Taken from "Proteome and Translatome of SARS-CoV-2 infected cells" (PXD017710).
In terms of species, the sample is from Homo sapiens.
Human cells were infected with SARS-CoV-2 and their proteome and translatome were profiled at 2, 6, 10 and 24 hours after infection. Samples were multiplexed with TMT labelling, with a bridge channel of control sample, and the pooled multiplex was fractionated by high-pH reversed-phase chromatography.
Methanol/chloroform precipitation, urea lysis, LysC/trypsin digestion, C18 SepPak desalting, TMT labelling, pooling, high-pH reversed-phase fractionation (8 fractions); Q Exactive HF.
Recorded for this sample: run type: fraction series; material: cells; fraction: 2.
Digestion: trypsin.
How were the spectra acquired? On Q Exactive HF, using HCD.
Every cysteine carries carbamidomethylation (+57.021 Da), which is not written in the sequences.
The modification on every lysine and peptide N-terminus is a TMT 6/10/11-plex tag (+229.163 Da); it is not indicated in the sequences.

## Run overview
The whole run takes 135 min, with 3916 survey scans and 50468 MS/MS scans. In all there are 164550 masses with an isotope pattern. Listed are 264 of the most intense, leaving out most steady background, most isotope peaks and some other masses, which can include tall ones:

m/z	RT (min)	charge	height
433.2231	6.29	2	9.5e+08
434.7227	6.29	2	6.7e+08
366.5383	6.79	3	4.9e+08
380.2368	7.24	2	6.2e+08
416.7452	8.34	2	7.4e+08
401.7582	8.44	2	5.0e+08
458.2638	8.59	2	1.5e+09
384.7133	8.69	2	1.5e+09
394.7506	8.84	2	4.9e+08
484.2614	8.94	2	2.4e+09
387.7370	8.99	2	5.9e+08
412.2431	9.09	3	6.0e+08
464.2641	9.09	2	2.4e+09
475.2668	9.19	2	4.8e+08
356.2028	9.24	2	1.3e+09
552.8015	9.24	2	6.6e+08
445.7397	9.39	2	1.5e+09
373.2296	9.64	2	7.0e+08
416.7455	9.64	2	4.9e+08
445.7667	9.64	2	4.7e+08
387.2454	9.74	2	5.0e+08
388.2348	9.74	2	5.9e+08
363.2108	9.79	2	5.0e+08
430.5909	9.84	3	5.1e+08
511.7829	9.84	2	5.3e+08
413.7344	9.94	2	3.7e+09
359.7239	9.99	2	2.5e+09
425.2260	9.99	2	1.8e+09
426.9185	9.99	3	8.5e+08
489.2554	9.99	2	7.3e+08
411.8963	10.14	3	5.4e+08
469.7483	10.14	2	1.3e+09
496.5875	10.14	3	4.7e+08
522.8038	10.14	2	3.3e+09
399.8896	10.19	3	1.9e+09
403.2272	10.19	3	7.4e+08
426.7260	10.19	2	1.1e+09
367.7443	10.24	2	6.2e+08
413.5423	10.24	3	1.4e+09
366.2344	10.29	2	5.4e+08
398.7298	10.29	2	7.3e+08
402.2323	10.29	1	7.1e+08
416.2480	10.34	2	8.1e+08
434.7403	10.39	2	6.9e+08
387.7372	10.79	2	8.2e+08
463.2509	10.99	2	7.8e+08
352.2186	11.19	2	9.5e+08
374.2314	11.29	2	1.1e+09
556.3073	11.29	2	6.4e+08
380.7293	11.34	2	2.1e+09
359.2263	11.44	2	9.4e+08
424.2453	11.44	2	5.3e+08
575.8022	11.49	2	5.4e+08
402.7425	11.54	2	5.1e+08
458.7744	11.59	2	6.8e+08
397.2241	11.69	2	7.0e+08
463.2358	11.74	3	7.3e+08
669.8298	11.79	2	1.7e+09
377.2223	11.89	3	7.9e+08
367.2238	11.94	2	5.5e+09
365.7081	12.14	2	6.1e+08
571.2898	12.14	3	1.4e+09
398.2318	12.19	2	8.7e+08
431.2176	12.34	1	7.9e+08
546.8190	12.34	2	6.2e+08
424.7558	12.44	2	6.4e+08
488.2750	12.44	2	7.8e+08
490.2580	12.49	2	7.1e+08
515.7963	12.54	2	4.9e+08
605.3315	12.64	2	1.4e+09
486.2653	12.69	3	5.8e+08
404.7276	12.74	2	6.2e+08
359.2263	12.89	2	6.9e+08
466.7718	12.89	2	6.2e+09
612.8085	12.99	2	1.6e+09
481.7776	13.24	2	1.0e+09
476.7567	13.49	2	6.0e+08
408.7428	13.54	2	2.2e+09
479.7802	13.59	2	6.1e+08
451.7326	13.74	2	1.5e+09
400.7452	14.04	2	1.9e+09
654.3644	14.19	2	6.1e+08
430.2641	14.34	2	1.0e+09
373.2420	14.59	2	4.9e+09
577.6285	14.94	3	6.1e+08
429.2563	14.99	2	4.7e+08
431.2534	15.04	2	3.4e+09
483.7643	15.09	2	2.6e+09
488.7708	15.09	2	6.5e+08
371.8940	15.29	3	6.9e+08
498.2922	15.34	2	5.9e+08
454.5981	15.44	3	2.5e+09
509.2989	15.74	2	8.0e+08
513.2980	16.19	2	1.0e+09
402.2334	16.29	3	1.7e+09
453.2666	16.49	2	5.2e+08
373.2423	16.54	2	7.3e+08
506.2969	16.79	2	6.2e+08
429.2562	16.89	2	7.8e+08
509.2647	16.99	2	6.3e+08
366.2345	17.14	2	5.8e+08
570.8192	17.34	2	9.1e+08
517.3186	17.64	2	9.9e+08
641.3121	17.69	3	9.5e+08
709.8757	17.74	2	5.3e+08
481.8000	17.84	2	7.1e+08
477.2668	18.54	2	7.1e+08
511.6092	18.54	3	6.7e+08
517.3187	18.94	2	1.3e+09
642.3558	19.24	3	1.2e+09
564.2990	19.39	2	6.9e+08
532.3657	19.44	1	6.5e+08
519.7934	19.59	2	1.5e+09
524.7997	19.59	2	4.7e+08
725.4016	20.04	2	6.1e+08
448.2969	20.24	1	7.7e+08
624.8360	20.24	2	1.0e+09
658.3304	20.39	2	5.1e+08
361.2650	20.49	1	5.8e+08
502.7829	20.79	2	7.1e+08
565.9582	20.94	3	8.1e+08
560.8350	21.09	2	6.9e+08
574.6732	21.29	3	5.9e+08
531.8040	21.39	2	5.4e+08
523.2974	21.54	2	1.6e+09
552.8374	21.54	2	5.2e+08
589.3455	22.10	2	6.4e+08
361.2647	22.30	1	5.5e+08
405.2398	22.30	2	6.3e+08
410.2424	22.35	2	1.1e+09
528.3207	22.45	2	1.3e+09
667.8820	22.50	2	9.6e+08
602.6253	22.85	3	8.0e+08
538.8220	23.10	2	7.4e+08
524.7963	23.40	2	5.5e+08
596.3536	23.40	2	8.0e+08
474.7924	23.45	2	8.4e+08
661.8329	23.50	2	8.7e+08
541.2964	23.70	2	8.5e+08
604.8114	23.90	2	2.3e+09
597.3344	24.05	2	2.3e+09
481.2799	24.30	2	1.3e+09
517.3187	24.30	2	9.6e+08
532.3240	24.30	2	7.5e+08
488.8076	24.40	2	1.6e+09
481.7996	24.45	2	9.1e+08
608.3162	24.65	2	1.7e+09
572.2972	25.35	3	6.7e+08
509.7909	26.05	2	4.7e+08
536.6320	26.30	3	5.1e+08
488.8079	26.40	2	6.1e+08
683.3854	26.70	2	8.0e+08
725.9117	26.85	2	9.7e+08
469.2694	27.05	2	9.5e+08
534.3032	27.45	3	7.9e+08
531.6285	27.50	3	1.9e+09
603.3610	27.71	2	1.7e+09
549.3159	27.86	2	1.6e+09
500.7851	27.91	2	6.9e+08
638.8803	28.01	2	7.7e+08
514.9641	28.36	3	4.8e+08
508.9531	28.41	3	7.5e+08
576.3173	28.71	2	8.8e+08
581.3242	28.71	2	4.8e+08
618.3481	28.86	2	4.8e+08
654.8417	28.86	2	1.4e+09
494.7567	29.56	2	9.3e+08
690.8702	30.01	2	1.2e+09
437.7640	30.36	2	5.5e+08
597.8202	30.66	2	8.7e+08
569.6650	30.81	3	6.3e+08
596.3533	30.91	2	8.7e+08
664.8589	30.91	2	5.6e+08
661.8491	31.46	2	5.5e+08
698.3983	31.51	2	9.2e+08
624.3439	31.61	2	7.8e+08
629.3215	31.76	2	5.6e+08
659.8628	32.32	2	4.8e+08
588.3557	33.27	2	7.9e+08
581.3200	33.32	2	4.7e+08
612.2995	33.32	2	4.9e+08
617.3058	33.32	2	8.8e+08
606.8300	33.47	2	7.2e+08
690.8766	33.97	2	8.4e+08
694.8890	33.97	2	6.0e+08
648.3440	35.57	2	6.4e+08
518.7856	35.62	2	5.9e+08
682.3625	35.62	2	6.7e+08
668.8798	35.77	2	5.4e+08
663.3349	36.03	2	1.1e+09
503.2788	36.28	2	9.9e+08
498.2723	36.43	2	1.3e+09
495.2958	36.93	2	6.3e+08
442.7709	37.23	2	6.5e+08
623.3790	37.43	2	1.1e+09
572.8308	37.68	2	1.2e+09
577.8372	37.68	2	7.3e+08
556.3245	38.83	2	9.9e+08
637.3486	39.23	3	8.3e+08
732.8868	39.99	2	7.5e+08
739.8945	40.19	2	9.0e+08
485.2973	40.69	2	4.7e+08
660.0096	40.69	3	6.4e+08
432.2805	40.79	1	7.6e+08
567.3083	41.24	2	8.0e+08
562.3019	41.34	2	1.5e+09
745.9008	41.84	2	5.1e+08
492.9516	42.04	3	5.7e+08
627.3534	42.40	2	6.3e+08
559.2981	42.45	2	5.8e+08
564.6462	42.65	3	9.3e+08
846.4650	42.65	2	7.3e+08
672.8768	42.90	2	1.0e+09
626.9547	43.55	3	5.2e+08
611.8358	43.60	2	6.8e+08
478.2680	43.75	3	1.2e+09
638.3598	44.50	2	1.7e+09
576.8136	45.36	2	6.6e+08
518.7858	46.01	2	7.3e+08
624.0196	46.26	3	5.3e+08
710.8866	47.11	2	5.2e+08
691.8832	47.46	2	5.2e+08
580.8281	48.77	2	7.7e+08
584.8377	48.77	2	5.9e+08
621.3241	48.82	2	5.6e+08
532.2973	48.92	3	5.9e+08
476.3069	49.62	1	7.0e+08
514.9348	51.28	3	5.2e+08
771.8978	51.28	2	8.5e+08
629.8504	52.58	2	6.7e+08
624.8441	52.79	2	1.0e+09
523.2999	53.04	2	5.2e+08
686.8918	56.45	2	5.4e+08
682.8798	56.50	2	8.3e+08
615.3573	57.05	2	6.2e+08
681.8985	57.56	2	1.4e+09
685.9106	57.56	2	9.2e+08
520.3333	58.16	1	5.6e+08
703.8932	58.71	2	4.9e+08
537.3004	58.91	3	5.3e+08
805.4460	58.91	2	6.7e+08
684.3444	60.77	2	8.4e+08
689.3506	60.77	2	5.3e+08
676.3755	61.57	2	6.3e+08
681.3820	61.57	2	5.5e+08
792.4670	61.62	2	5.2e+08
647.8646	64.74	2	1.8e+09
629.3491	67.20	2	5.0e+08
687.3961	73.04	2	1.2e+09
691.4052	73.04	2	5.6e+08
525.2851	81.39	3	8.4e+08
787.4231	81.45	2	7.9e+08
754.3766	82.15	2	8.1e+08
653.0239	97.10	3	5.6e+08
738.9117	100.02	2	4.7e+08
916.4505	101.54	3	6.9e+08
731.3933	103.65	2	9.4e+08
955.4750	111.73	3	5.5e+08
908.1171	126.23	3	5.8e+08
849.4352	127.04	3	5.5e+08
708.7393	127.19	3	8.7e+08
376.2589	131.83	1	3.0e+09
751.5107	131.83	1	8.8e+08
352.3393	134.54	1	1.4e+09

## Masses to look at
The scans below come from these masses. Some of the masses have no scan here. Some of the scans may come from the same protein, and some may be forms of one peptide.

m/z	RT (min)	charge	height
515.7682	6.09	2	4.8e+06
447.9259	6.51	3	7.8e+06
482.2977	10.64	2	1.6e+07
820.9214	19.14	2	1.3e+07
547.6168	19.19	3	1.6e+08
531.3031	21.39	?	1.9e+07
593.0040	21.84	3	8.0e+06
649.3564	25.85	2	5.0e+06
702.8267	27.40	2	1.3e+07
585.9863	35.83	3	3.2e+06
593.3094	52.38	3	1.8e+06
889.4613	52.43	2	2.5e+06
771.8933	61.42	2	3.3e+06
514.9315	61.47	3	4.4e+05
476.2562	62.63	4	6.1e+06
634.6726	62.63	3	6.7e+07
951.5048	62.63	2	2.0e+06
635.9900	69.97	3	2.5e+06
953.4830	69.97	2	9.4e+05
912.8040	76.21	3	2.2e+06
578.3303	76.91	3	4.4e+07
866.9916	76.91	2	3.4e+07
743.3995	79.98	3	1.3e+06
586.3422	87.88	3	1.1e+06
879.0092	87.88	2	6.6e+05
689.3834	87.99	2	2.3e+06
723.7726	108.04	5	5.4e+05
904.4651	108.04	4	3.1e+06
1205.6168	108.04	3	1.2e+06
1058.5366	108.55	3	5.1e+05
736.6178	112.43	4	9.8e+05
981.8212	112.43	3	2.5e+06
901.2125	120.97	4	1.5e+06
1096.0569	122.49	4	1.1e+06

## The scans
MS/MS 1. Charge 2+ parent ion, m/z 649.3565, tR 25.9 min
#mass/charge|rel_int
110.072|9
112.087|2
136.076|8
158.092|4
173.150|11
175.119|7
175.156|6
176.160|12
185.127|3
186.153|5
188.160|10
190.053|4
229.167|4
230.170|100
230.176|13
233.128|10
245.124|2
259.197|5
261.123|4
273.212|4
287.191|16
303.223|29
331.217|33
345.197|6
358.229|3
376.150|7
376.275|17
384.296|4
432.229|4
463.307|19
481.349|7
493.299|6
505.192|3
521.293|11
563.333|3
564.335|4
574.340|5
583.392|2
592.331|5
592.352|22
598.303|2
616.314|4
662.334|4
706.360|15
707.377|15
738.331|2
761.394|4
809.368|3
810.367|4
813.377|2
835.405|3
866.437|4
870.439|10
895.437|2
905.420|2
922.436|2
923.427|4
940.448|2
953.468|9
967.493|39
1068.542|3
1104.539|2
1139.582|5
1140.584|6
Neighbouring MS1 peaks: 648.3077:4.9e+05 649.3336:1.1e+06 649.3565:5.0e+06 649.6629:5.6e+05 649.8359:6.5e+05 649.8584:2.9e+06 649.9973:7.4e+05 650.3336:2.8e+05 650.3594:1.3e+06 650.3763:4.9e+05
Candidate: TPYDESK 99%
Protein: Nucleosome-remodeling factor subunit BPTF (BPTF, Q12830)
Peak labels: 136.076 -> immonium Y, 230.170 -> whole tag, 303.223 -> a1+, 331.217 -> b1+, 376.150 -> internal-PYD, 376.275 -> y1+, 463.307 -> y2+, 505.192 -> internal-PYDE, 563.333 -> a3+, 574.340 -> y3-H2O+, 592.352 -> y3+, 706.360 -> b4+, 707.377 -> y4+, 835.405 -> b5+, 870.439 -> y5+, 922.436 -> b6+, 967.493 -> y6+

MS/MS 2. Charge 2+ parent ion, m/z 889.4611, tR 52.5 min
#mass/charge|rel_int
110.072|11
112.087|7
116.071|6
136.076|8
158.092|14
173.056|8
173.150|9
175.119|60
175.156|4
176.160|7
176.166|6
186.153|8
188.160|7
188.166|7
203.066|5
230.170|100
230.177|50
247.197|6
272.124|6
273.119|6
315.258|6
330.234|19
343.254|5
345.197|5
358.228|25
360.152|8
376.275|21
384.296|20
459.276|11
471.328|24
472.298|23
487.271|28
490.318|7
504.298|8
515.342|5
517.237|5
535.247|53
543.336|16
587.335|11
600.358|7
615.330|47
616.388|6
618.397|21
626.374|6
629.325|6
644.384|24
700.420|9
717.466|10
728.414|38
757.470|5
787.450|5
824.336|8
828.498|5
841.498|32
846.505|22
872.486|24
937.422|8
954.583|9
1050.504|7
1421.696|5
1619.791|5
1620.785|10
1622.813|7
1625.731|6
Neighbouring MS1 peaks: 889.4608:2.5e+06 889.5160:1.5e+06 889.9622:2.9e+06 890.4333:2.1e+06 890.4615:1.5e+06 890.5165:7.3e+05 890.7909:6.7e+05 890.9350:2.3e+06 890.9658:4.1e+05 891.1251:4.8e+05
Candidate: QEQLLLSSDSASDR 99%
Protein: Rho guanine nucleotide exchange factor 16 (ARHGEF16, Q5VV41)
Peak labels: 112.087 -> immonium R-NH3, 158.092 -> y1-NH3+, 175.119 -> y1+, 203.066 -> internal-SD, 230.170 -> whole tag, 273.119 -> y2-NH3+, 330.234 -> a1+, 358.228 -> b1+, 360.152 -> y3-NH3+, 459.276 -> a2+, 487.271 -> b2+, 517.237 -> y5-H2O+, 535.247 -> y5+, 587.335 -> a3+, 615.330 -> b3+, 700.420 -> a4+, 728.414 -> b4+, 824.336 -> y8+, 841.498 -> b5+, 937.422 -> y9+, 954.583 -> b6+, 1050.504 -> y10+

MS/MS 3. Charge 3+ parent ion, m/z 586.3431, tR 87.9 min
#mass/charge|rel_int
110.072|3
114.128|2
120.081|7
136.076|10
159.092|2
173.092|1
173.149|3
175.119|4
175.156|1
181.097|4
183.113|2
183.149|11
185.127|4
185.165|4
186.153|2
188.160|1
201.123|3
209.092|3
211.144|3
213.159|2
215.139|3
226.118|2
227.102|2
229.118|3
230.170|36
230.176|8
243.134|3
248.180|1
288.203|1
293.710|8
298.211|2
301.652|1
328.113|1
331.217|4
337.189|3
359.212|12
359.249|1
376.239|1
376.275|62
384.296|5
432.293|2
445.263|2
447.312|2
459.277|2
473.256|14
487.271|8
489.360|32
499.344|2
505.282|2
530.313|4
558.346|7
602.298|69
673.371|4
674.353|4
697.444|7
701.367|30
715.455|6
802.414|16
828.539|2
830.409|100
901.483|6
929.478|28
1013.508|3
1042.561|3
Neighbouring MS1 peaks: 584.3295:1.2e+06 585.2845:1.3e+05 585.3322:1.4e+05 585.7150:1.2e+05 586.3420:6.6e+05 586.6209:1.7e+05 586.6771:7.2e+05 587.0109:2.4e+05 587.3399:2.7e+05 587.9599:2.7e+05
Candidate: EQDVEVLEPLK 99%
Protein: Nucleosome-remodeling factor subunit BPTF (BPTF, Q12830)
Peak labels: 183.149 -> internal-PL-CO, 185.165 -> internal-VL-CO, 201.123 -> internal-VE-CO, 209.092 -> internal-EP-H2O, 211.144 -> internal-PL, 213.159 -> internal-VL, 215.139 -> internal-LE-CO, 227.102 -> internal-EP, 229.118 -> internal-VE, 230.170 -> whole tag, 243.134 -> internal-LE, 293.710 -> y3++, 331.217 -> a1+, 359.212 -> b1+, 359.249 -> y1-NH3+, 376.275 -> y1+, 459.277 -> a2+, 487.271 -> b2+, 489.360 -> y2+, 602.298 -> b3+, 673.371 -> a4+, 697.444 -> y4-H2O+, 701.367 -> b4+, 715.455 -> y4+, 802.414 -> a5+, 828.539 -> y5+, 830.409 -> b5+, 901.483 -> a6+, 929.478 -> b6+, 1042.561 -> b7+

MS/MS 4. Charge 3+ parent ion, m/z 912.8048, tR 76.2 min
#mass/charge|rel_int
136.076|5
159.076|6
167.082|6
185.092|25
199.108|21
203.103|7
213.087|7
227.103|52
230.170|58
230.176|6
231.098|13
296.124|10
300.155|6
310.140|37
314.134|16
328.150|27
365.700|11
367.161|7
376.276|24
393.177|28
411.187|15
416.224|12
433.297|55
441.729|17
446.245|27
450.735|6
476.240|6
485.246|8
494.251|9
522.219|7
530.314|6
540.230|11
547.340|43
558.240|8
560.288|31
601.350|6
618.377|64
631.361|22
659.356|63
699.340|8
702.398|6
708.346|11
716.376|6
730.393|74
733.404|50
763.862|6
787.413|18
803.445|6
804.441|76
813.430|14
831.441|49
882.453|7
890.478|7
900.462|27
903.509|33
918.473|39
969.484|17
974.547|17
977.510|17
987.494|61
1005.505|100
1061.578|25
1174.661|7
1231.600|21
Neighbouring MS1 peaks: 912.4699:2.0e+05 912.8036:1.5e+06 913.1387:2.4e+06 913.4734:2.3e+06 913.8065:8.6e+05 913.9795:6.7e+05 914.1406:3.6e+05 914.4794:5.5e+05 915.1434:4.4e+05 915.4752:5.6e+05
Candidate: TDNVATSSPETTEISAVADANGK 99%
Protein: Breast carcinoma-amplified sequence 1 (BCAS1, O75363)
Peak labels: 159.076 -> internal-SA, 167.082 -> internal-SP-H2O, 185.092 -> internal-SP, 199.108 -> internal-PE-CO, 203.103 -> internal-TT, 213.087 -> internal-ET-H2O, 227.103 -> internal-PE, 230.170 -> whole tag, 231.098 -> internal-ET, 296.124 -> internal-SPE-H2O, 310.140 -> internal-PET-H2O, 314.134 -> internal-SPE, 328.150 -> internal-PET, 376.276 -> y1+, 433.297 -> y2+, 446.245 -> b2+, 530.314 -> y3-NH3+, 547.340 -> y3+, 558.240 -> internal-PETTE, 560.288 -> b3+, 601.350 -> y4-NH3+, 618.377 -> y4+, 631.361 -> a4+, 659.356 -> b4+, 702.398 -> a5+, 716.376 -> y5-NH3+, 730.393 -> b5+, 733.404 -> y5+, 787.413 -> y6-NH3+, 803.445 -> a6+, 804.441 -> y6+, 813.430 -> b6-H2O+, 831.441 -> b6+, 890.478 -> a7+, 900.462 -> b7-H2O+, 903.509 -> y7+, 918.473 -> b7+, 974.547 -> y8+, 977.510 -> a8+, 987.494 -> b8-H2O+, 1005.505 -> b8+, 1061.578 -> y9+, 1174.661 -> y10+, 1231.600 -> b10+

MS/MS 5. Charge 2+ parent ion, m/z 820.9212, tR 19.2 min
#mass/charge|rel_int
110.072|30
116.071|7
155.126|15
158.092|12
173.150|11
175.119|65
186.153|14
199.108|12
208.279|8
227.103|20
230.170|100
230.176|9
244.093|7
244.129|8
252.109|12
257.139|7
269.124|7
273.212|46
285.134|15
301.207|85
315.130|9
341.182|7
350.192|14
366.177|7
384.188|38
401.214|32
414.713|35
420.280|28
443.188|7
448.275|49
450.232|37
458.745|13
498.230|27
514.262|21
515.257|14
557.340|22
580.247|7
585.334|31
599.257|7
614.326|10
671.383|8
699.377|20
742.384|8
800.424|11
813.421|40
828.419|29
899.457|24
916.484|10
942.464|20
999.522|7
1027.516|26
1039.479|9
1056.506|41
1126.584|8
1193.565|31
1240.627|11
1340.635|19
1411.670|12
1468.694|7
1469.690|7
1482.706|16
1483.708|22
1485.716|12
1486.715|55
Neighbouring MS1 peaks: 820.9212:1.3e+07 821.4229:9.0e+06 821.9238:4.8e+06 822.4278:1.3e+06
Candidate: AFHNEAQVNPER 99%
Protein: T-complex protein 1 subunit alpha (TCP1, P17987)
Peak labels: 110.072 -> immonium H, 158.092 -> y1-NH3+, 175.119 -> y1+, 199.108 -> internal-PE-CO, 227.103 -> internal-PE, 230.170 -> whole tag, 244.093 -> internal-NE, 252.109 -> internal-HN, 257.139 -> internal-FH-CO, 273.212 -> a1+, 285.134 -> internal-FH, 301.207 -> b1+, 315.130 -> internal-NEA, 384.188 -> y3-NH3+, 401.214 -> y3+, 420.280 -> a2+, 443.188 -> internal-NEAQ, 448.275 -> b2+, 450.232 -> b6++, 498.230 -> y4-NH3+, 514.262 -> b7++, 515.257 -> y4+, 557.340 -> a3+, 585.334 -> b3+, 614.326 -> y5+, 671.383 -> a4+, 699.377 -> b4+, 742.384 -> y6+, 800.424 -> a5+, 813.421 -> y7+, 828.419 -> b5+, 899.457 -> b6+, 942.464 -> y8+, 999.522 -> a7+, 1027.516 -> b7+, 1039.479 -> y9-NH3+, 1056.506 -> y9+, 1126.584 -> b8+, 1193.565 -> y10+, 1240.627 -> b9+, 1340.635 -> y11+

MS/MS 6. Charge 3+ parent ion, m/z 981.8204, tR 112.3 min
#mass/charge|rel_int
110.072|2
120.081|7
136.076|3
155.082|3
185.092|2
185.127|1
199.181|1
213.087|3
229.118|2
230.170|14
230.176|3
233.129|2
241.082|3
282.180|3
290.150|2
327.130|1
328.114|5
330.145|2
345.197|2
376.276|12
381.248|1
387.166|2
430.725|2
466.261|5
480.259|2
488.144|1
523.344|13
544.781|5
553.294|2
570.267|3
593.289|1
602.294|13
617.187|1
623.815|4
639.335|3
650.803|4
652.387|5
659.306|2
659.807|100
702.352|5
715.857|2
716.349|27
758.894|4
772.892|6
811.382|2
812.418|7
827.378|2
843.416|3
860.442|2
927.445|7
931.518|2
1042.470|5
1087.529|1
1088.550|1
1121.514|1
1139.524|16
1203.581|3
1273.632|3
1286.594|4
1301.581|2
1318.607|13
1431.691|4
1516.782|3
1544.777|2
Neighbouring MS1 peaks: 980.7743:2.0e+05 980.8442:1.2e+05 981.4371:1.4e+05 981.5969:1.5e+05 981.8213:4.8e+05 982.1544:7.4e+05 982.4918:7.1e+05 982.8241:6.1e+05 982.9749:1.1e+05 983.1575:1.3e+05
Candidate: DRTSGNVEDDLIIFPDDCEFK 99%
Protein: Proteasomal ubiquitin receptor ADRM1 (ADRM1, Q16186)
Peak labels: 120.081 -> immonium F, 185.092 -> internal-PD-CO, 213.087 -> internal-PD, 229.118 -> internal-VE, 230.170 -> whole tag, 328.114 -> internal-PDD, 345.197 -> b1+, 376.276 -> y1+, 430.725 -> b6++, 480.259 -> b7++, 488.144 -> internal-PDDC, 523.344 -> y2+, 544.781 -> b8++, 570.267 -> y7++, 593.289 -> b9-H2O++, 602.294 -> b9++, 617.187 -> internal-PDDCE, 650.803 -> b10-H2O++, 652.387 -> y3+, 659.807 -> b10++, 716.349 -> b11++, 772.892 -> b12++, 812.418 -> y4+, 843.416 -> b6-NH3+, 860.442 -> b6+, 927.445 -> y5+, 1042.470 -> y6+, 1088.550 -> b8+, 1121.514 -> y7-H2O+, 1139.524 -> y7+, 1203.581 -> b9+, 1286.594 -> y8+, 1301.581 -> b10-NH3+, 1318.607 -> b10+, 1431.691 -> b11+, 1516.782 -> a12+, 1544.777 -> b12+

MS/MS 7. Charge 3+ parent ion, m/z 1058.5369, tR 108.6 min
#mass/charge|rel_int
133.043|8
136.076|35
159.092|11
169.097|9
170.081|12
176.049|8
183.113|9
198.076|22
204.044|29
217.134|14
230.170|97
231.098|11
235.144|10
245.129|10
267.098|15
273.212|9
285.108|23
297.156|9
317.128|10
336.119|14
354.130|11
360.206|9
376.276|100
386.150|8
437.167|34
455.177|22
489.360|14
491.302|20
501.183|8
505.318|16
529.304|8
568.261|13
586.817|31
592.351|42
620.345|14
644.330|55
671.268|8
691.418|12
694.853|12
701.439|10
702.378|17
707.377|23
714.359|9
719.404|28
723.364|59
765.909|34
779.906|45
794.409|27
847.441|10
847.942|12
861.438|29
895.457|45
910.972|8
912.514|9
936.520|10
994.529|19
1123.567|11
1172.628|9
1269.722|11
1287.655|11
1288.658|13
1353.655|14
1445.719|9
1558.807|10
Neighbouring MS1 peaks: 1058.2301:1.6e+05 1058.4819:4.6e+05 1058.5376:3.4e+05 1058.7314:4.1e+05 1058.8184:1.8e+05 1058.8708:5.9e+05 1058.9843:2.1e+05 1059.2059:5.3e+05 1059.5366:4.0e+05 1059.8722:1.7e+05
Candidate: AFRDPLQDDTGLYVTEEVTSSEDK 99%
Protein: 1-phosphatidylinositol 3-phosphate 5-kinase (PIKFYVE, Q9Y2I7)
Peak labels: 136.076 -> immonium Y, 230.170 -> whole tag, 231.098 -> internal-TE, 273.212 -> a1+, 360.206 -> b4++, 376.276 -> y1+, 491.302 -> y2+, 529.304 -> b7++, 586.817 -> b8++, 620.345 -> y3+, 644.330 -> b9++, 694.853 -> b10++, 702.378 -> b4-NH3+, 707.377 -> y4+, 714.359 -> b11-H2O++, 719.404 -> b4+, 723.364 -> b11++, 779.906 -> b12++, 794.409 -> y5+, 861.438 -> b13++, 895.457 -> y6+, 910.972 -> b14++, 912.514 -> b6-NH3+, 994.529 -> y7+, 1123.567 -> y8+, 1172.628 -> b8+, 1287.655 -> b9+, 1288.658 -> b9+ M+1, 1353.655 -> y10+, 1445.719 -> b11+, 1558.807 -> b12+

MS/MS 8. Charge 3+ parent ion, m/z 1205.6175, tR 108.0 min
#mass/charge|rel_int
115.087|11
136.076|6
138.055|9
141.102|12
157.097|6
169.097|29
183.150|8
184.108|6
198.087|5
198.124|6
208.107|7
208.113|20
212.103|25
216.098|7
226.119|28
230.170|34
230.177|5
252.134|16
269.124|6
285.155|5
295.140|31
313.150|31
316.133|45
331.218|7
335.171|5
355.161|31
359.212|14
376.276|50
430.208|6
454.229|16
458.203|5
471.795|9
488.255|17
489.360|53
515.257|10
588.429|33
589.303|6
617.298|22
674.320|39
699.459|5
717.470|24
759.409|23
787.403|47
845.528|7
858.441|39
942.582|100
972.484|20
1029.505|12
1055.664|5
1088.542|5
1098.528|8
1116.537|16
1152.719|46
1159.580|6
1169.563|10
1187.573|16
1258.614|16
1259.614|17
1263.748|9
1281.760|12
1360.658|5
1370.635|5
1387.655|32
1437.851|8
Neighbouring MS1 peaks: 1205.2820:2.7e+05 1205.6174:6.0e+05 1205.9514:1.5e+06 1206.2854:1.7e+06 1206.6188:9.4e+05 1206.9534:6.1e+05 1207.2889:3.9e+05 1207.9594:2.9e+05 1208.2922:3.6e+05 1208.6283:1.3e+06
Candidate: EEEGLANGSAAEPAM[+15.9949]PNTYGVEPLPQEVLK 99%
Protein: DNA replication licensing factor MCM2 (MCM2, P49736)
Peak labels: 136.076 -> immonium Y, 141.102 -> internal-PA-CO, 157.097 -> internal-GV, 169.097 -> internal-PA, 184.108 -> internal-PN-CO, 198.087 -> internal-NT-H2O, 198.124 -> internal-PQ-CO, 212.103 -> internal-PN, 216.098 -> internal-NT, 226.119 -> internal-PQ, 230.170 -> whole tag, 295.140 -> internal-PNT-H2O, 313.150 -> internal-PNT, 316.133 -> internal-PAM[+15.9949], 331.218 -> a1+, 355.161 -> internal-PQE, 359.212 -> b1+, 376.276 -> y1+, 454.229 -> internal-PQEV, 471.795 -> y6++, 488.255 -> b2+, 489.360 -> y2+, 588.429 -> y3+, 589.303 -> a3+, 617.298 -> b3+, 674.320 -> b4+, 699.459 -> y4-H2O+, 717.470 -> y4+, 759.409 -> a5+, 787.403 -> b5+, 845.528 -> y5+, 858.441 -> b6+, 942.582 -> y6+, 972.484 -> b7+, 1029.505 -> b8+, 1055.664 -> y7+, 1088.542 -> a9+, 1098.528 -> b9-H2O+, 1116.537 -> b9+, 1152.719 -> y8+, 1159.580 -> a10+, 1169.563 -> b10-H2O+, 1187.573 -> b10+, 1258.614 -> b11+, 1259.614 -> b11+ M+1, 1263.748 -> y9-H2O+, 1281.760 -> y9+, 1370.635 -> b12-NH3+, 1387.655 -> b12+, 1437.851 -> y11+

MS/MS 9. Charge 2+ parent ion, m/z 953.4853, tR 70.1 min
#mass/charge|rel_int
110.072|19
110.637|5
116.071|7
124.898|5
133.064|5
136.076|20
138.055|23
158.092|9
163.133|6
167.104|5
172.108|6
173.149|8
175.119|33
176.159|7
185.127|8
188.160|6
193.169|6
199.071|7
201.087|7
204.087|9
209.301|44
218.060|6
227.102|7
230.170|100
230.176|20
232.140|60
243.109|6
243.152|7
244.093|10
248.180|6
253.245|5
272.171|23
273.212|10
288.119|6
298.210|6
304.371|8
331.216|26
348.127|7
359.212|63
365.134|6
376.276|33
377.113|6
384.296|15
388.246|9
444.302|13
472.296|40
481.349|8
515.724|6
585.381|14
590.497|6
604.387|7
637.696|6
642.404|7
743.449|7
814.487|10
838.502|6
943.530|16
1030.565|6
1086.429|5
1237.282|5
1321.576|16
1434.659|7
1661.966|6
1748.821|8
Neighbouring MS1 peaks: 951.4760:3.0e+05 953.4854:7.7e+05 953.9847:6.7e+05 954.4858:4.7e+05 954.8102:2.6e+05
Candidate: EILGTAQ[+0.9840]SVGCNVDGR 99%
Protein: Large ribosomal subunit protein uL11 (RPL12, P30050)
Peak labels: 158.092 -> y1-NH3+, 175.119 -> y1+, 230.170 -> whole tag, 232.140 -> y2+, 288.119 -> internal-AQ[+0.9840]S, 331.216 -> a1+, 359.212 -> b1+, 444.302 -> a2+, 472.296 -> b2+, 585.381 -> b3+, 642.404 -> b4+, 743.449 -> b5+, 814.487 -> b6+, 943.530 -> b7+, 1030.565 -> b8+, 1321.576 -> y13+, 1434.659 -> y14+

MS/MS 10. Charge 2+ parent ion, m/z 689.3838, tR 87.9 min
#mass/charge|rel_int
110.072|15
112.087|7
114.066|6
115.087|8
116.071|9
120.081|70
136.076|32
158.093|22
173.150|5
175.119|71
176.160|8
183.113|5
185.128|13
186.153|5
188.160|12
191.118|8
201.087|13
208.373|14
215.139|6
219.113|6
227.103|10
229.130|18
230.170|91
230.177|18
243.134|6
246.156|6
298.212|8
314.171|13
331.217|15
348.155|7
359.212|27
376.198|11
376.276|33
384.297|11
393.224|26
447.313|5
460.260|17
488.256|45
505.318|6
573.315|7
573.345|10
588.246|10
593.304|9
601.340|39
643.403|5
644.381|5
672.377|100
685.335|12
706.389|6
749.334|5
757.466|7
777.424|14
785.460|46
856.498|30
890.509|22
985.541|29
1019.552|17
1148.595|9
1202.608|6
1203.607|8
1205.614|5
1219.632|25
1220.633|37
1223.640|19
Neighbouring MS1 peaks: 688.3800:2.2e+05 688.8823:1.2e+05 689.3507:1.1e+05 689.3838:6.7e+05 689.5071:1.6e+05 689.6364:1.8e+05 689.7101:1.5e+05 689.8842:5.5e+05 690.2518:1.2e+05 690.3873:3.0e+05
Candidate: EQ[+0.9840]LAIAEFAR 99%
Protein: T-complex protein 1 subunit alpha (TCP1, P17987)
Peak labels: 112.087 -> immonium R-NH3, 120.081 -> immonium F, 158.093 -> y1-NH3+, 175.119 -> y1+, 185.128 -> internal-LA, 191.118 -> internal-FA-CO, 201.087 -> internal-AE, 215.139 -> internal-Q[+0.9840]L-CO, 219.113 -> internal-FA, 229.130 -> y2-NH3+, 230.170 -> whole tag, 243.134 -> internal-Q[+0.9840]L, 246.156 -> y2+, 298.212 -> internal-LAI, 314.171 -> internal-Q[+0.9840]LA, 331.217 -> a1+, 348.155 -> internal-AEF, 359.212 -> b1+, 376.198 -> y3-NH3+, 393.224 -> y3+, 460.260 -> a2+, 488.256 -> b2+, 573.345 -> a3+, 593.304 -> y5+, 601.340 -> b3+, 644.381 -> a4+, 672.377 -> b4+, 706.389 -> y6+, 757.466 -> a5+, 777.424 -> y7+, 785.460 -> b5+, 856.498 -> b6+, 890.509 -> y8+, 985.541 -> b7+, 1019.552 -> y9+

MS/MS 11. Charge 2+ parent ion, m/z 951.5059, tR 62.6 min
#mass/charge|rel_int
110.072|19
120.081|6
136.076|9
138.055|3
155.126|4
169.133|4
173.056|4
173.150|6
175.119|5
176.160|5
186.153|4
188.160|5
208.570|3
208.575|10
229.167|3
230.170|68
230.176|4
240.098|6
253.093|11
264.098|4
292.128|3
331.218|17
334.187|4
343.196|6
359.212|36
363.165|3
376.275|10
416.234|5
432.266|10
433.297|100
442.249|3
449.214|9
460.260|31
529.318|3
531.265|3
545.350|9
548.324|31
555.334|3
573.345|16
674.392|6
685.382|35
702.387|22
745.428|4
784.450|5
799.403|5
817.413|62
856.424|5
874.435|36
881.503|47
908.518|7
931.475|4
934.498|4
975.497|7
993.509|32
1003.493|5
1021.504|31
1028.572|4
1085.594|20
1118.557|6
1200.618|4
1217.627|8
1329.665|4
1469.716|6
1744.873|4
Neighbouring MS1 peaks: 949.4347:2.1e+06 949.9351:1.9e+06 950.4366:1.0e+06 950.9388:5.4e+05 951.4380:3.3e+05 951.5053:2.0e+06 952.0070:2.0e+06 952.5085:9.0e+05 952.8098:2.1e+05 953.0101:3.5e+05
Candidate: ETLEDGFPVHDGK 99%
Protein: Heme oxygenase 2 (HMOX2, P30519)
Peak labels: 110.072 -> immonium H, 120.081 -> immonium F, 173.056 -> internal-DG, 230.170 -> whole tag, 253.093 -> internal-HD, 331.218 -> a1+, 334.187 -> internal-PVH, 359.212 -> b1+, 376.275 -> y1+, 432.266 -> a2+, 433.297 -> y2+, 442.249 -> b2-H2O+, 449.214 -> internal-PVHD, 460.260 -> b2+, 545.350 -> a3+, 548.324 -> y3+, 555.334 -> b3-H2O+, 573.345 -> b3+, 674.392 -> a4+, 685.382 -> y4+, 702.387 -> b4+, 784.450 -> y5+, 799.403 -> b5-H2O+, 817.413 -> b5+, 856.424 -> b6-H2O+, 874.435 -> b6+, 881.503 -> y6+, 993.509 -> a7+, 1003.493 -> b7-H2O+, 1021.504 -> b7+, 1028.572 -> y7+, 1085.594 -> y8+, 1118.557 -> b8+, 1200.618 -> y9+, 1217.627 -> b9+, 1329.665 -> y10+, 1469.716 -> b11+

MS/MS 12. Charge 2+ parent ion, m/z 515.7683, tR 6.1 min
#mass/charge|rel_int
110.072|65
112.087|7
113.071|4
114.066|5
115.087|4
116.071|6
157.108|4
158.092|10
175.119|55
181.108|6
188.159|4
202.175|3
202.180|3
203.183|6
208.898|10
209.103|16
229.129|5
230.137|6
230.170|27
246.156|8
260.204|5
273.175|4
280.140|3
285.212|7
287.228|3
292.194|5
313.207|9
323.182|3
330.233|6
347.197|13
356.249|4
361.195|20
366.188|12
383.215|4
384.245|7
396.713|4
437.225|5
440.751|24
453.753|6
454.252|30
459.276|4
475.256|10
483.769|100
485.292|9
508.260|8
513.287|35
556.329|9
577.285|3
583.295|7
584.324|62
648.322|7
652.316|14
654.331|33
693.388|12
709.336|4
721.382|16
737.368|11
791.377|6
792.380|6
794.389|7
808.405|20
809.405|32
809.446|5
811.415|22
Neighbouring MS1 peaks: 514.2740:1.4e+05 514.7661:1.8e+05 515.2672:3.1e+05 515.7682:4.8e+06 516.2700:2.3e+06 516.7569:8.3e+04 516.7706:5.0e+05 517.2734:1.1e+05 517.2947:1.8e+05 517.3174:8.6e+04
Candidate: M[+15.9949]AEAHAR 99%
Protein: DNA replication licensing factor MCM2 (MCM2, P49736)
Peak labels: 110.072 -> immonium H, 112.087 -> immonium R-NH3, 157.108 -> y1-H2O+, 158.092 -> y1-NH3+, 175.119 -> y1+, 229.129 -> y2-NH3+, 230.170 -> whole tag, 246.156 -> y2+, 280.140 -> internal-AHA, 366.188 -> y3-NH3+, 383.215 -> y3+, 384.245 -> b2-CH4SO+, 437.225 -> y4-NH3+, 454.252 -> y4+, 483.769 -> prec-CH4SO++, 513.287 -> b3-CH4SO+, 577.285 -> b3+, 583.295 -> y5+, 584.324 -> b4-CH4SO+, 648.322 -> b4+, 654.331 -> y6+, 721.382 -> b5-CH4SO+

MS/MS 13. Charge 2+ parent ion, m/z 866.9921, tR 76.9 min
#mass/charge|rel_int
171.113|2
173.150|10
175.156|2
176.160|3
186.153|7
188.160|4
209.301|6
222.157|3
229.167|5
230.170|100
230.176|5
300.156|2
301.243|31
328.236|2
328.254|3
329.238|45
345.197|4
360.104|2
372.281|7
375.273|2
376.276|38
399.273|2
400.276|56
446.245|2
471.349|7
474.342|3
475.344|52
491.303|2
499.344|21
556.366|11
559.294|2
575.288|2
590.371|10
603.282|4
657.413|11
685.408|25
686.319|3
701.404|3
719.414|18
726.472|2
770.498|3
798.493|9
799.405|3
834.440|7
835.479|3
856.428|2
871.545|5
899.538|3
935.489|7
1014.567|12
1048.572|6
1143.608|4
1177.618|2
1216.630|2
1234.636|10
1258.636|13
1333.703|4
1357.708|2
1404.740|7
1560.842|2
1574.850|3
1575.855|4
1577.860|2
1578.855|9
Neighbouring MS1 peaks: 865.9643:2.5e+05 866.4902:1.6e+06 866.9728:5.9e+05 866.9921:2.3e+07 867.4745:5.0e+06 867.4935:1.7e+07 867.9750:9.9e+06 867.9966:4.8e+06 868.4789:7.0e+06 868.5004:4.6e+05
Candidate: VAVGELTDEDVK 99%
Protein: DNA replication licensing factor MCM2 (MCM2, P49736)
Peak labels: 171.113 -> internal-AV, 230.170 -> whole tag, 300.156 -> internal-GEL, 301.243 -> a1+, 329.238 -> b1+, 360.104 -> internal-DED, 372.281 -> a2+, 376.276 -> y1+, 400.276 -> b2+, 471.349 -> a3+, 475.344 -> y2+, 499.344 -> b3+, 556.366 -> b4+, 590.371 -> y3+, 657.413 -> a5+, 685.408 -> b5+, 701.404 -> y4-H2O+, 719.414 -> y4+, 770.498 -> a6+, 798.493 -> b6+, 834.440 -> y5+, 871.545 -> a7+, 899.538 -> b7+, 935.489 -> y6+, 1014.567 -> b8+, 1048.572 -> y7+, 1143.608 -> b9+, 1177.618 -> y8+, 1216.630 -> y9-H2O+, 1234.636 -> y9+, 1258.636 -> b10+, 1333.703 -> y10+, 1357.708 -> b11+, 1404.740 -> y11+

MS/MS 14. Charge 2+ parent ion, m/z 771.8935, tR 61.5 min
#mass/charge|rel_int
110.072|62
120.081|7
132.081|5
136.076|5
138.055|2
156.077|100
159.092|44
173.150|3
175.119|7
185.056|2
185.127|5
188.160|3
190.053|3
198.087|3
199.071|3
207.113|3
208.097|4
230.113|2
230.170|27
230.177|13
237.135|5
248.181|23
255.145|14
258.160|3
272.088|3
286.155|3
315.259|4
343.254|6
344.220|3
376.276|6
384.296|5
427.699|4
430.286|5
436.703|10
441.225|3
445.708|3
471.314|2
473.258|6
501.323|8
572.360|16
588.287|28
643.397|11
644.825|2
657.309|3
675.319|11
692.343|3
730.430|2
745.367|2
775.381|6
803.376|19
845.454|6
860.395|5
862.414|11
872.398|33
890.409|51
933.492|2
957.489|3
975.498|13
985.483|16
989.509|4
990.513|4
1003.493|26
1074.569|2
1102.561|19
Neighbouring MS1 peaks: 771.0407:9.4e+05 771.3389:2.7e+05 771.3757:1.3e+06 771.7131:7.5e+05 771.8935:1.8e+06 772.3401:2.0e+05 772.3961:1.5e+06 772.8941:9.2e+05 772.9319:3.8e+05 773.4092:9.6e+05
Candidate: NEDSQSIVWVH 99%
Protein: Ataxin-10 (ATXN10, Q9UBB4)
Peak labels: 110.072 -> immonium H, 156.077 -> y1+, 159.092 -> immonium W, 230.170 -> whole tag, 237.135 -> y2-H2O+, 255.145 -> y2+, 258.160 -> internal-VW-CO, 286.155 -> internal-VW, 344.220 -> b1+, 441.225 -> y3+, 473.258 -> b2+, 588.287 -> b3+, 657.309 -> b4-H2O+, 675.319 -> b4+, 775.381 -> a5+, 803.376 -> b5+, 862.414 -> a6+, 872.398 -> b6-H2O+, 890.409 -> b6+, 975.498 -> a7+, 985.483 -> b7-H2O+, 1003.493 -> b7+, 1074.569 -> a8+, 1102.561 -> b8+

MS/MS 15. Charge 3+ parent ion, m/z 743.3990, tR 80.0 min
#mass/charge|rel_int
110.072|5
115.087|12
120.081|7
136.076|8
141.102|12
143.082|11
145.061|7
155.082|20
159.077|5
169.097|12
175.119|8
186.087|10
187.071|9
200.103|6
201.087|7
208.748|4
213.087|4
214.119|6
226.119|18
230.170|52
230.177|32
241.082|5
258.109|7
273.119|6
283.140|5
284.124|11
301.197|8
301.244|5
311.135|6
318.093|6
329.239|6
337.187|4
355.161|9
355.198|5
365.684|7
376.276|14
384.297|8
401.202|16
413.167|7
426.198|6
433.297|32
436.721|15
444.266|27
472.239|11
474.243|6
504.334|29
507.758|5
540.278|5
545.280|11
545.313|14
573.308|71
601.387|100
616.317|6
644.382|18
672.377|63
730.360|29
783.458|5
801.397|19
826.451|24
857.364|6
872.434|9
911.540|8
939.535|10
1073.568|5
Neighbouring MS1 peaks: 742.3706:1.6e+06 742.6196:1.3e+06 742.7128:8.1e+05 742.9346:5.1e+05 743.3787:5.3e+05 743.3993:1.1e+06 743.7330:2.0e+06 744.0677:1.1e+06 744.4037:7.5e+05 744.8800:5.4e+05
Candidate: VDEVPGLSGQSDDVPAGK 99%
Protein: Breast carcinoma-amplified sequence 1 (BCAS1, O75363)
Peak labels: 141.102 -> internal-PA-CO, 145.061 -> internal-SG, 155.082 -> internal-PG, 169.097 -> internal-PA, 186.087 -> internal-GQ, 226.119 -> internal-PAG, 230.170 -> whole tag, 273.119 -> internal-SGQ, 301.197 -> y4++, 301.244 -> a1+, 318.093 -> internal-SDD, 329.239 -> b1+, 355.198 -> internal-PGLS, 376.276 -> y1+, 433.297 -> y2+, 444.266 -> b2+, 504.334 -> y3+, 540.278 -> internal-PGLSGQ, 545.313 -> a3+, 573.308 -> b3+, 601.387 -> y4+, 644.382 -> a4+, 672.377 -> b4+, 826.451 -> b6+, 911.540 -> a7+, 939.535 -> b7+

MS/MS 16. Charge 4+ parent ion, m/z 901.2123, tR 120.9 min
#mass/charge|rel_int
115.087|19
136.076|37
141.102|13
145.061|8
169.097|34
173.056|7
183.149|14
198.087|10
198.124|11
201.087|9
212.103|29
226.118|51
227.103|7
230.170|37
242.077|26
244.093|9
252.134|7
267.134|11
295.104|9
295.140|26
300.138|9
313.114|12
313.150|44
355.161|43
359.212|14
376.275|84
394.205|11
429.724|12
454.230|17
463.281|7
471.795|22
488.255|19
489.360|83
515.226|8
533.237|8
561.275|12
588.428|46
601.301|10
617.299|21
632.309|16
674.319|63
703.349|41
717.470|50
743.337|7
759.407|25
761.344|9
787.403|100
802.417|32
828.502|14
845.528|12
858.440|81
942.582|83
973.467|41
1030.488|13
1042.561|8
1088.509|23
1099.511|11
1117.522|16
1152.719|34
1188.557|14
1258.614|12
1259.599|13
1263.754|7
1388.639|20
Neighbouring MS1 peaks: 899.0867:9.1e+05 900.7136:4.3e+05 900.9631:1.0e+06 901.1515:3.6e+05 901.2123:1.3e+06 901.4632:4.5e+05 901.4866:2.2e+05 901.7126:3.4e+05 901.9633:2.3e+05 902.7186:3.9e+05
Candidate: EEEGLAN[+0.9840]GSAAEPAMPNTYGVEPLPQEVLK at M+2 90%
Protein: DNA replication licensing factor MCM2 (MCM2, P49736)
Peak labels: 136.076 -> immonium Y, 141.102 -> internal-PA-CO, 145.061 -> internal-GS, 169.097 -> internal-PA, 173.056 -> internal-N[+0.9840]G, 198.124 -> internal-PQ-CO, 201.087 -> internal-AE, 212.103 -> internal-PN, 226.118 -> internal-PQ, 227.103 -> internal-EP, 230.170 -> whole tag, 244.093 -> internal-AN[+0.9840]G, 295.140 -> internal-PNT-H2O, 300.138 -> internal-PAM, 313.150 -> internal-PNT, 355.161 -> internal-PQE, 359.212 -> b1+, 376.275 -> y1+, 454.230 -> internal-PQEV, 463.281 -> y6-NH3++, 471.795 -> y6++, 488.255 -> b2+, 489.360 -> y2+, 533.237 -> internal-PNTYG, 588.428 -> y3+, 617.299 -> b3+, 674.319 -> b4+, 717.470 -> y4+, 759.407 -> a5+, 787.403 -> b5+, 828.502 -> y5-NH3+, 845.528 -> y5+, 858.440 -> b6+, 942.582 -> y6+, 973.467 -> b7+, 1030.488 -> b8+, 1099.511 -> b9-H2O+, 1117.522 -> b9+, 1152.719 -> y8+, 1188.557 -> b10+, 1259.599 -> b11+, 1263.754 -> y9-H2O+, 1388.639 -> b12+

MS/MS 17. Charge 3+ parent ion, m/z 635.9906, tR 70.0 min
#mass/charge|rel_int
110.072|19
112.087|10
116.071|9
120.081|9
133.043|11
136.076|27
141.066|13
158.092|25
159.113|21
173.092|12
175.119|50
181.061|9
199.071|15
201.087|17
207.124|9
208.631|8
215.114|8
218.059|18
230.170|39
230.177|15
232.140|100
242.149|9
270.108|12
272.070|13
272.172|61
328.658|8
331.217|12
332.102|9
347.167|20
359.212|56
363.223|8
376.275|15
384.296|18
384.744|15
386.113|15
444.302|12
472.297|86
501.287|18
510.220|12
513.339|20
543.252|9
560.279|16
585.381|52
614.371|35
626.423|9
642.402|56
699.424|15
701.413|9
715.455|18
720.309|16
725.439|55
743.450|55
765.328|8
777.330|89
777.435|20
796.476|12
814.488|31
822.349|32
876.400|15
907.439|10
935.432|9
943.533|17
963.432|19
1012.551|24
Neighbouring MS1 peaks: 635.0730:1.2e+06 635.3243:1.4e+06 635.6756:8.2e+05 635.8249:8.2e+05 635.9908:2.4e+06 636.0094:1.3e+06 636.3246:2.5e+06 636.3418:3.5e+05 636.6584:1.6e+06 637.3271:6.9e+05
The same neutral mass as scan 9, in a different charge state and at about the same time. Recurring here: scan 9's b2+, b3+, b4+, b5+, b6+, b7+, y1+ and y2+.
Candidate: EILGTAQ[+0.9840]SVGCNVDGR 99%
Protein: Large ribosomal subunit protein uL11 (RPL12, P30050)
Peak labels: 112.087 -> immonium R-NH3, 133.043 -> immonium C(cam), 158.092 -> y1-NH3+, 173.092 -> internal-TA, 175.119 -> y1+, 201.087 -> internal-AQ[+0.9840], 215.114 -> y2-NH3+, 218.059 -> internal-GC, 230.170 -> whole tag, 232.140 -> y2+, 331.217 -> a1+, 332.102 -> internal-GCN, 347.167 -> y3+, 359.212 -> b1+, 444.302 -> a2+, 472.297 -> b2+, 543.252 -> y5-NH3+, 560.279 -> y5+, 585.381 -> b3+, 642.402 -> b4+, 715.455 -> a5+, 720.309 -> y6+, 725.439 -> b5-H2O+, 743.450 -> b5+, 777.330 -> y7+, 796.476 -> b6-H2O+, 814.488 -> b6+, 876.400 -> y8+, 943.533 -> b7+, 963.432 -> y9+, 1012.551 -> b8-H2O+

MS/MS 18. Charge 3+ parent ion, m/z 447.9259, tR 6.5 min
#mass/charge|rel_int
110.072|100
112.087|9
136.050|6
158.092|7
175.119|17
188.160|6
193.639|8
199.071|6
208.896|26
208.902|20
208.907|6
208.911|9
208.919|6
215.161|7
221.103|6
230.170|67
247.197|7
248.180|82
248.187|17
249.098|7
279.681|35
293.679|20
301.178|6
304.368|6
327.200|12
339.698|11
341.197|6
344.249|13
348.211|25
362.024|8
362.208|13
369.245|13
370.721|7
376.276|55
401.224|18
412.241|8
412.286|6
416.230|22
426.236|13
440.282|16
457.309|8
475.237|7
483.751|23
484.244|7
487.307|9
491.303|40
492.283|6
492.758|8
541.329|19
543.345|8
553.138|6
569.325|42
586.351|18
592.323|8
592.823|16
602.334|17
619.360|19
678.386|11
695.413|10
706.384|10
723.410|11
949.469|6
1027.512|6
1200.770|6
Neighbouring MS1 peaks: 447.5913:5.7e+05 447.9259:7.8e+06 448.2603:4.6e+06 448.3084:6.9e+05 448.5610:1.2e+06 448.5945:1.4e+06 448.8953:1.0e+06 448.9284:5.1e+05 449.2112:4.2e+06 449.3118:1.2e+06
Candidate: RAEHQDK 99%
Protein: Breast carcinoma-amplified sequence 1 (BCAS1, O75363)
Peak labels: 110.072 -> immonium H, 112.087 -> immonium R-NH3, 193.639 -> b1++, 230.170 -> whole tag, 293.679 -> b3++, 301.178 -> y3-H2O++, 362.208 -> b4++, 376.276 -> y1+, 426.236 -> b5++, 440.282 -> b2-NH3+, 457.309 -> b2+, 475.237 -> b6-NH3++, 483.751 -> b6++, 491.303 -> y2+, 569.325 -> b3-NH3+, 586.351 -> b3+, 602.334 -> y3-NH3+, 619.360 -> y3+, 695.413 -> a4+, 706.384 -> b4-NH3+, 723.410 -> b4+, 949.469 -> b6-NH3+

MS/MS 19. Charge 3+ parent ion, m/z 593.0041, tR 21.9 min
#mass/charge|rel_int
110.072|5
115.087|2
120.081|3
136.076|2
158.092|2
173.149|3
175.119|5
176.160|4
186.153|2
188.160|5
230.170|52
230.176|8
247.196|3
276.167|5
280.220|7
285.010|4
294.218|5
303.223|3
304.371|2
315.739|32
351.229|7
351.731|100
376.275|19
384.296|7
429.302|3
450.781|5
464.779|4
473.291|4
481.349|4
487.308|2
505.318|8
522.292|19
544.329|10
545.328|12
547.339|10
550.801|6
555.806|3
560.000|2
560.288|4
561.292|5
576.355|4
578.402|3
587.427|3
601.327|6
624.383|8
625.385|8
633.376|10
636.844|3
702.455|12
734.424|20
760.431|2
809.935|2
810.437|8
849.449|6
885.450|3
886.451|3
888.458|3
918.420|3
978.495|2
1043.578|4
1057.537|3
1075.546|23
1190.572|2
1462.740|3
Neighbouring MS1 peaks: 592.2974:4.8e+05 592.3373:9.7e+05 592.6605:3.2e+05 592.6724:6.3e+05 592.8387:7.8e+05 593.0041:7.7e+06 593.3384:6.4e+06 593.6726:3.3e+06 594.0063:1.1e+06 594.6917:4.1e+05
Candidate: KDPEDTGAEK 99%
Protein: Breast carcinoma-amplified sequence 1 (BCAS1, O75363)
Peak labels: 230.170 -> whole tag, 294.218 -> b1++, 351.731 -> b2++, 376.275 -> y1+, 464.779 -> b4++, 487.308 -> y2-H2O+, 505.318 -> y2+, 522.292 -> b5++, 576.355 -> y3+, 587.427 -> b1+, 601.327 -> b7++, 633.376 -> y4+, 636.844 -> b8++, 702.455 -> b2+, 734.424 -> y5+, 849.449 -> y6+, 978.495 -> y7+, 1043.578 -> b5+, 1057.537 -> y8-H2O+, 1075.546 -> y8+, 1190.572 -> y9+

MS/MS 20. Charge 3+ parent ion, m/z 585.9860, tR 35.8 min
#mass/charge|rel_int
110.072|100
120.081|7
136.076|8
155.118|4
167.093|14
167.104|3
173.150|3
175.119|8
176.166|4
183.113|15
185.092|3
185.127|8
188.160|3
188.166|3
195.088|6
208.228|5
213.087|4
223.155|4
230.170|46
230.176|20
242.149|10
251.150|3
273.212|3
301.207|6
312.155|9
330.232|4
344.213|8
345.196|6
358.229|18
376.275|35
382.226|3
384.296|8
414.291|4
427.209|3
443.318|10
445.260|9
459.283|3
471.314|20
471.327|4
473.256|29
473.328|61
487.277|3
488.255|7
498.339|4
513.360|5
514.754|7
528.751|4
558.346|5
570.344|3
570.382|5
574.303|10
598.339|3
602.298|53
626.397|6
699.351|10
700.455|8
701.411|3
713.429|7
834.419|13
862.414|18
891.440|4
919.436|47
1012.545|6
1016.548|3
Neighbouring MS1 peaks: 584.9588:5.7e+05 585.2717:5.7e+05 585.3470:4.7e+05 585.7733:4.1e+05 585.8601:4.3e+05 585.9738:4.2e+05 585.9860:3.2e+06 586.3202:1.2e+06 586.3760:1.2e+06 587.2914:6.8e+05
Candidate: NEEPYGHLNPK 99%
Protein: Phosphatidylinositol 4-kinase type 2-alpha (PI4K2A, Q9BTU6)
Peak labels: 110.072 -> immonium H, 136.076 -> immonium Y, 167.093 -> internal-GH-CO, 195.088 -> internal-GH, 223.155 -> internal-HL-CO, 230.170 -> whole tag, 251.150 -> internal-HL, 344.213 -> b1+, 376.275 -> y1+, 445.260 -> a2+, 473.256 -> b2+, 473.328 -> y2+, 528.751 -> b7++, 570.344 -> y3-NH3+, 574.303 -> a3+, 602.298 -> b3+, 699.351 -> b4+, 700.455 -> y4+, 834.419 -> a5+, 862.414 -> b5+, 891.440 -> a6+, 919.436 -> b6+

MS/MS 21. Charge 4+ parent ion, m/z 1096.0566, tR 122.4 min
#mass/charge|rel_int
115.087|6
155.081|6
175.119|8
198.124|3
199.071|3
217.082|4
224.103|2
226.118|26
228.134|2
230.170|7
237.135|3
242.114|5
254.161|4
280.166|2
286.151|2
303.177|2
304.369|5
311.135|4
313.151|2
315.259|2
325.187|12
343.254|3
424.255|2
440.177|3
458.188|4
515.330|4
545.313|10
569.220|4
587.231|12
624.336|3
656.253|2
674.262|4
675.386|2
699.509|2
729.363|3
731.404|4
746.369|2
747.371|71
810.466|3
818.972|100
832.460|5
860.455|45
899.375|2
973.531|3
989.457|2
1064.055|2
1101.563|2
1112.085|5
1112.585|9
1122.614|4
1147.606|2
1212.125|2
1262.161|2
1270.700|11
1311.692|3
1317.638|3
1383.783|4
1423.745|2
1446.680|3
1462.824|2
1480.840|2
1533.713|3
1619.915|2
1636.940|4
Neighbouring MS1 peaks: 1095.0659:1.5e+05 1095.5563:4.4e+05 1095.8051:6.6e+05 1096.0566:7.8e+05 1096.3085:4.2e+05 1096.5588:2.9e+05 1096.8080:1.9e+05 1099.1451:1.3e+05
Candidate: LSDSDIPGSSEESPQVVEAPGTESDPRLPTVLESELVQR at M+2 95%
Protein: Rho guanine nucleotide exchange factor 18 (ARHGEF18, Q6ZSZ5)
Peak labels: 155.081 -> internal-PG, 175.119 -> y1+, 198.124 -> internal-PQ-CO, 199.071 -> internal-SE-H2O, 217.082 -> internal-SE, 224.103 -> internal-PGS-H2O, 226.118 -> internal-PQ, 228.134 -> internal-QV, 230.170 -> whole tag, 242.114 -> internal-PGS, 254.161 -> internal-PR, 286.151 -> y2-NH3+, 303.177 -> y2+, 313.151 -> internal-SPQ, 315.259 -> a1+, 325.187 -> internal-PQV, 343.254 -> b1+, 424.255 -> internal-PQVV, 458.188 -> internal-PGSSE, 515.330 -> y4+, 545.313 -> b3+, 587.231 -> internal-PGSSEE, 624.336 -> internal-PQVVEA, 729.363 -> b5-H2O+, 731.404 -> y6+, 747.371 -> b5+, 810.466 -> y14-NH3++, 818.972 -> y14++, 832.460 -> a6+, 860.455 -> b6+, 973.531 -> y8+, 1101.563 -> b9+, 1112.085 -> y20++, 1112.585 -> y20++ M+1, 1147.606 -> y21++, 1212.125 -> y22++, 1270.700 -> y11+, 1317.638 -> b11+, 1383.783 -> y12+, 1423.745 -> y26++, 1446.680 -> b12+, 1533.713 -> b13+, 1619.915 -> y14-NH3+, 1636.940 -> y14+

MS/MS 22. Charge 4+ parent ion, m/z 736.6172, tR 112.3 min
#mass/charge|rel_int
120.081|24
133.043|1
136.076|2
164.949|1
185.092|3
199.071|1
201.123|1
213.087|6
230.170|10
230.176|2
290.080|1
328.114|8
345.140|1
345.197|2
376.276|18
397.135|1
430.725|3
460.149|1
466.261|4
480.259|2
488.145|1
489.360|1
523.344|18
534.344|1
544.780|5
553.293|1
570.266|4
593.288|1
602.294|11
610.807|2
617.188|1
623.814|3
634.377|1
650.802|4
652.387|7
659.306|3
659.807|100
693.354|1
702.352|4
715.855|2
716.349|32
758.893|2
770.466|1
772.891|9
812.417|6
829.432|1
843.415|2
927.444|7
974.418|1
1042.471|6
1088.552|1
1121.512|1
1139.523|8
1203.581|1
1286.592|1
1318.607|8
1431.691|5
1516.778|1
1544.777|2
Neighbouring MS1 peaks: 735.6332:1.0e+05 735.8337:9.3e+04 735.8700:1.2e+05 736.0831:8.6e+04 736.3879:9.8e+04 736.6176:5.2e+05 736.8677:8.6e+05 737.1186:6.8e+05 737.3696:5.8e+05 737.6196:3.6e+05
The same neutral mass as scan 6, at another charge and at about the same time. The peaks in common include scan 6's y2+, y3+, y4+, y5+, y6+, y7+, y7++ and y8+.
Candidate: DRTSGNVEDDLIIFPDDCEFK 99%
Protein: Proteasomal ubiquitin receptor ADRM1 (ADRM1, Q16186)
Peak labels: 120.081 -> immonium F, 133.043 -> immonium C(cam), 185.092 -> internal-PD-CO, 213.087 -> internal-PD, 230.170 -> whole tag, 290.080 -> internal-CE, 328.114 -> internal-PDD, 345.197 -> b1+, 376.276 -> y1+, 430.725 -> b6++, 480.259 -> b7++, 488.145 -> internal-PDDC, 523.344 -> y2+, 544.780 -> b8++, 570.266 -> y7++, 593.288 -> b9-H2O++, 602.294 -> b9++, 617.188 -> internal-PDDCE, 634.377 -> y3-H2O+, 650.802 -> b10-H2O++, 652.387 -> y3+, 659.807 -> b10++, 716.349 -> b11++, 772.891 -> b12++, 812.417 -> y4+, 829.432 -> b13++, 843.415 -> b6-NH3+, 927.444 -> y5+, 1042.471 -> y6+, 1088.552 -> b8+, 1121.512 -> y7-H2O+, 1139.523 -> y7+, 1203.581 -> b9+, 1286.592 -> y8+, 1318.607 -> b10+, 1431.691 -> b11+, 1516.778 -> a12+, 1544.777 -> b12+

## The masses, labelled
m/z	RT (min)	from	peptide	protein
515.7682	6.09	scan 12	M[+15.9949]AEAHAR	MCM2
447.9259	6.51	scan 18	RAEHQDK	BCAS1
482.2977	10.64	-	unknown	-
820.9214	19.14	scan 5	AFHNEAQVNPER	TCP1
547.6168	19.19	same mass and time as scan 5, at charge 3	AFHNEAQVNPER	TCP1
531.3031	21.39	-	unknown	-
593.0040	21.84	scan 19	KDPEDTGAEK	BCAS1
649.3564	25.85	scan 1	TPYDESK	BPTF
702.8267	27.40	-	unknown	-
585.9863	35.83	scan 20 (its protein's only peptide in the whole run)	NEEPYGHLNPK	PI4K2A (rests on one peptide)
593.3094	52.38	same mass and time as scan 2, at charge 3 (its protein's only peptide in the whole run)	QEQLLLSSDSASDR	ARHGEF16 (rests on one peptide)
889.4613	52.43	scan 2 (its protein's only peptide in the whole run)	QEQLLLSSDSASDR	ARHGEF16 (rests on one peptide)
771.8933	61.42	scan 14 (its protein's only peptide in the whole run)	NEDSQSIVWVH	ATXN10 (rests on one peptide)
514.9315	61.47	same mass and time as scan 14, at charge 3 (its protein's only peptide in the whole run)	NEDSQSIVWVH	ATXN10 (rests on one peptide)
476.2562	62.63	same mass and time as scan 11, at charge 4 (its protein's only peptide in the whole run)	ETLEDGFPVHDGK	HMOX2 (rests on one peptide)
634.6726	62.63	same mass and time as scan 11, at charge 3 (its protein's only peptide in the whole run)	ETLEDGFPVHDGK	HMOX2 (rests on one peptide)
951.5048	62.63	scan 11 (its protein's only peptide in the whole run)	ETLEDGFPVHDGK	HMOX2 (rests on one peptide)
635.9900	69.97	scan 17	EILGTAQ[+0.9840]SVGCNVDGR	RPL12
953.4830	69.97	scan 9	EILGTAQ[+0.9840]SVGCNVDGR	RPL12
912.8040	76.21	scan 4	TDNVATSSPETTEISAVADANGK	BCAS1
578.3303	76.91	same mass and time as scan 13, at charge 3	VAVGELTDEDVK	MCM2
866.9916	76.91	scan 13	VAVGELTDEDVK	MCM2
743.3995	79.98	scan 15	VDEVPGLSGQSDDVPAGK	BCAS1
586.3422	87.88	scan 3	EQDVEVLEPLK	BPTF
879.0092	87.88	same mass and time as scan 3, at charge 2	EQDVEVLEPLK	BPTF
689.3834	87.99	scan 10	EQ[+0.9840]LAIAEFAR	TCP1
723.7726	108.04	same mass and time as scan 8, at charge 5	EEEGLANGSAAEPAM[+15.9949]PNTYGVEPLPQEVLK	MCM2
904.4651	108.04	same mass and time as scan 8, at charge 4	EEEGLANGSAAEPAM[+15.9949]PNTYGVEPLPQEVLK	MCM2
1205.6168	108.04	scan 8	EEEGLANGSAAEPAM[+15.9949]PNTYGVEPLPQEVLK	MCM2
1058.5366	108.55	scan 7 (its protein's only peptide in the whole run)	AFRDPLQDDTGLYVTEEVTSSEDK	PIKFYVE (rests on one peptide)
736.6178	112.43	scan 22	DRTSGNVEDDLIIFPDDCEFK	ADRM1
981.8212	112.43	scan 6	DRTSGNVEDDLIIFPDDCEFK	ADRM1
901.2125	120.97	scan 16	EEEGLAN[+0.9840]GSAAEPAMPNTYGVEPLPQEVLK at M+2	MCM2
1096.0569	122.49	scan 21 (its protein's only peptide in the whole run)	LSDSDIPGSSEESPQVVEAPGTESDPRLPTVLESELVQR at M+2	ARHGEF18 (rests on one peptide)

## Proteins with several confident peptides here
- Scans 1 and 3: 2 peptides of Nucleosome-remodeling factor subunit BPTF (BPTF, Q12830). These scans cover residues 1449-1459 and 2874-2880 of its 3046 residues.
- Scans 4, 15, 18 and 19: 4 peptides of Breast carcinoma-amplified sequence 1 (BCAS1, O75363). These scans cover residues 56-78, 217-241 and 304-313 of its 584 residues.
- Scans 5 and 10: 2 peptides of T-complex protein 1 subunit alpha (TCP1, P17987). These scans cover residues 434-443 and 469-480 of its 556 residues.
- Scans 8, 12, 13 and 16: 3 peptides of DNA replication licensing factor MCM2 (MCM2, P49736). These scans cover residues 451-462, 692-721 and 773-779 of its 904 residues.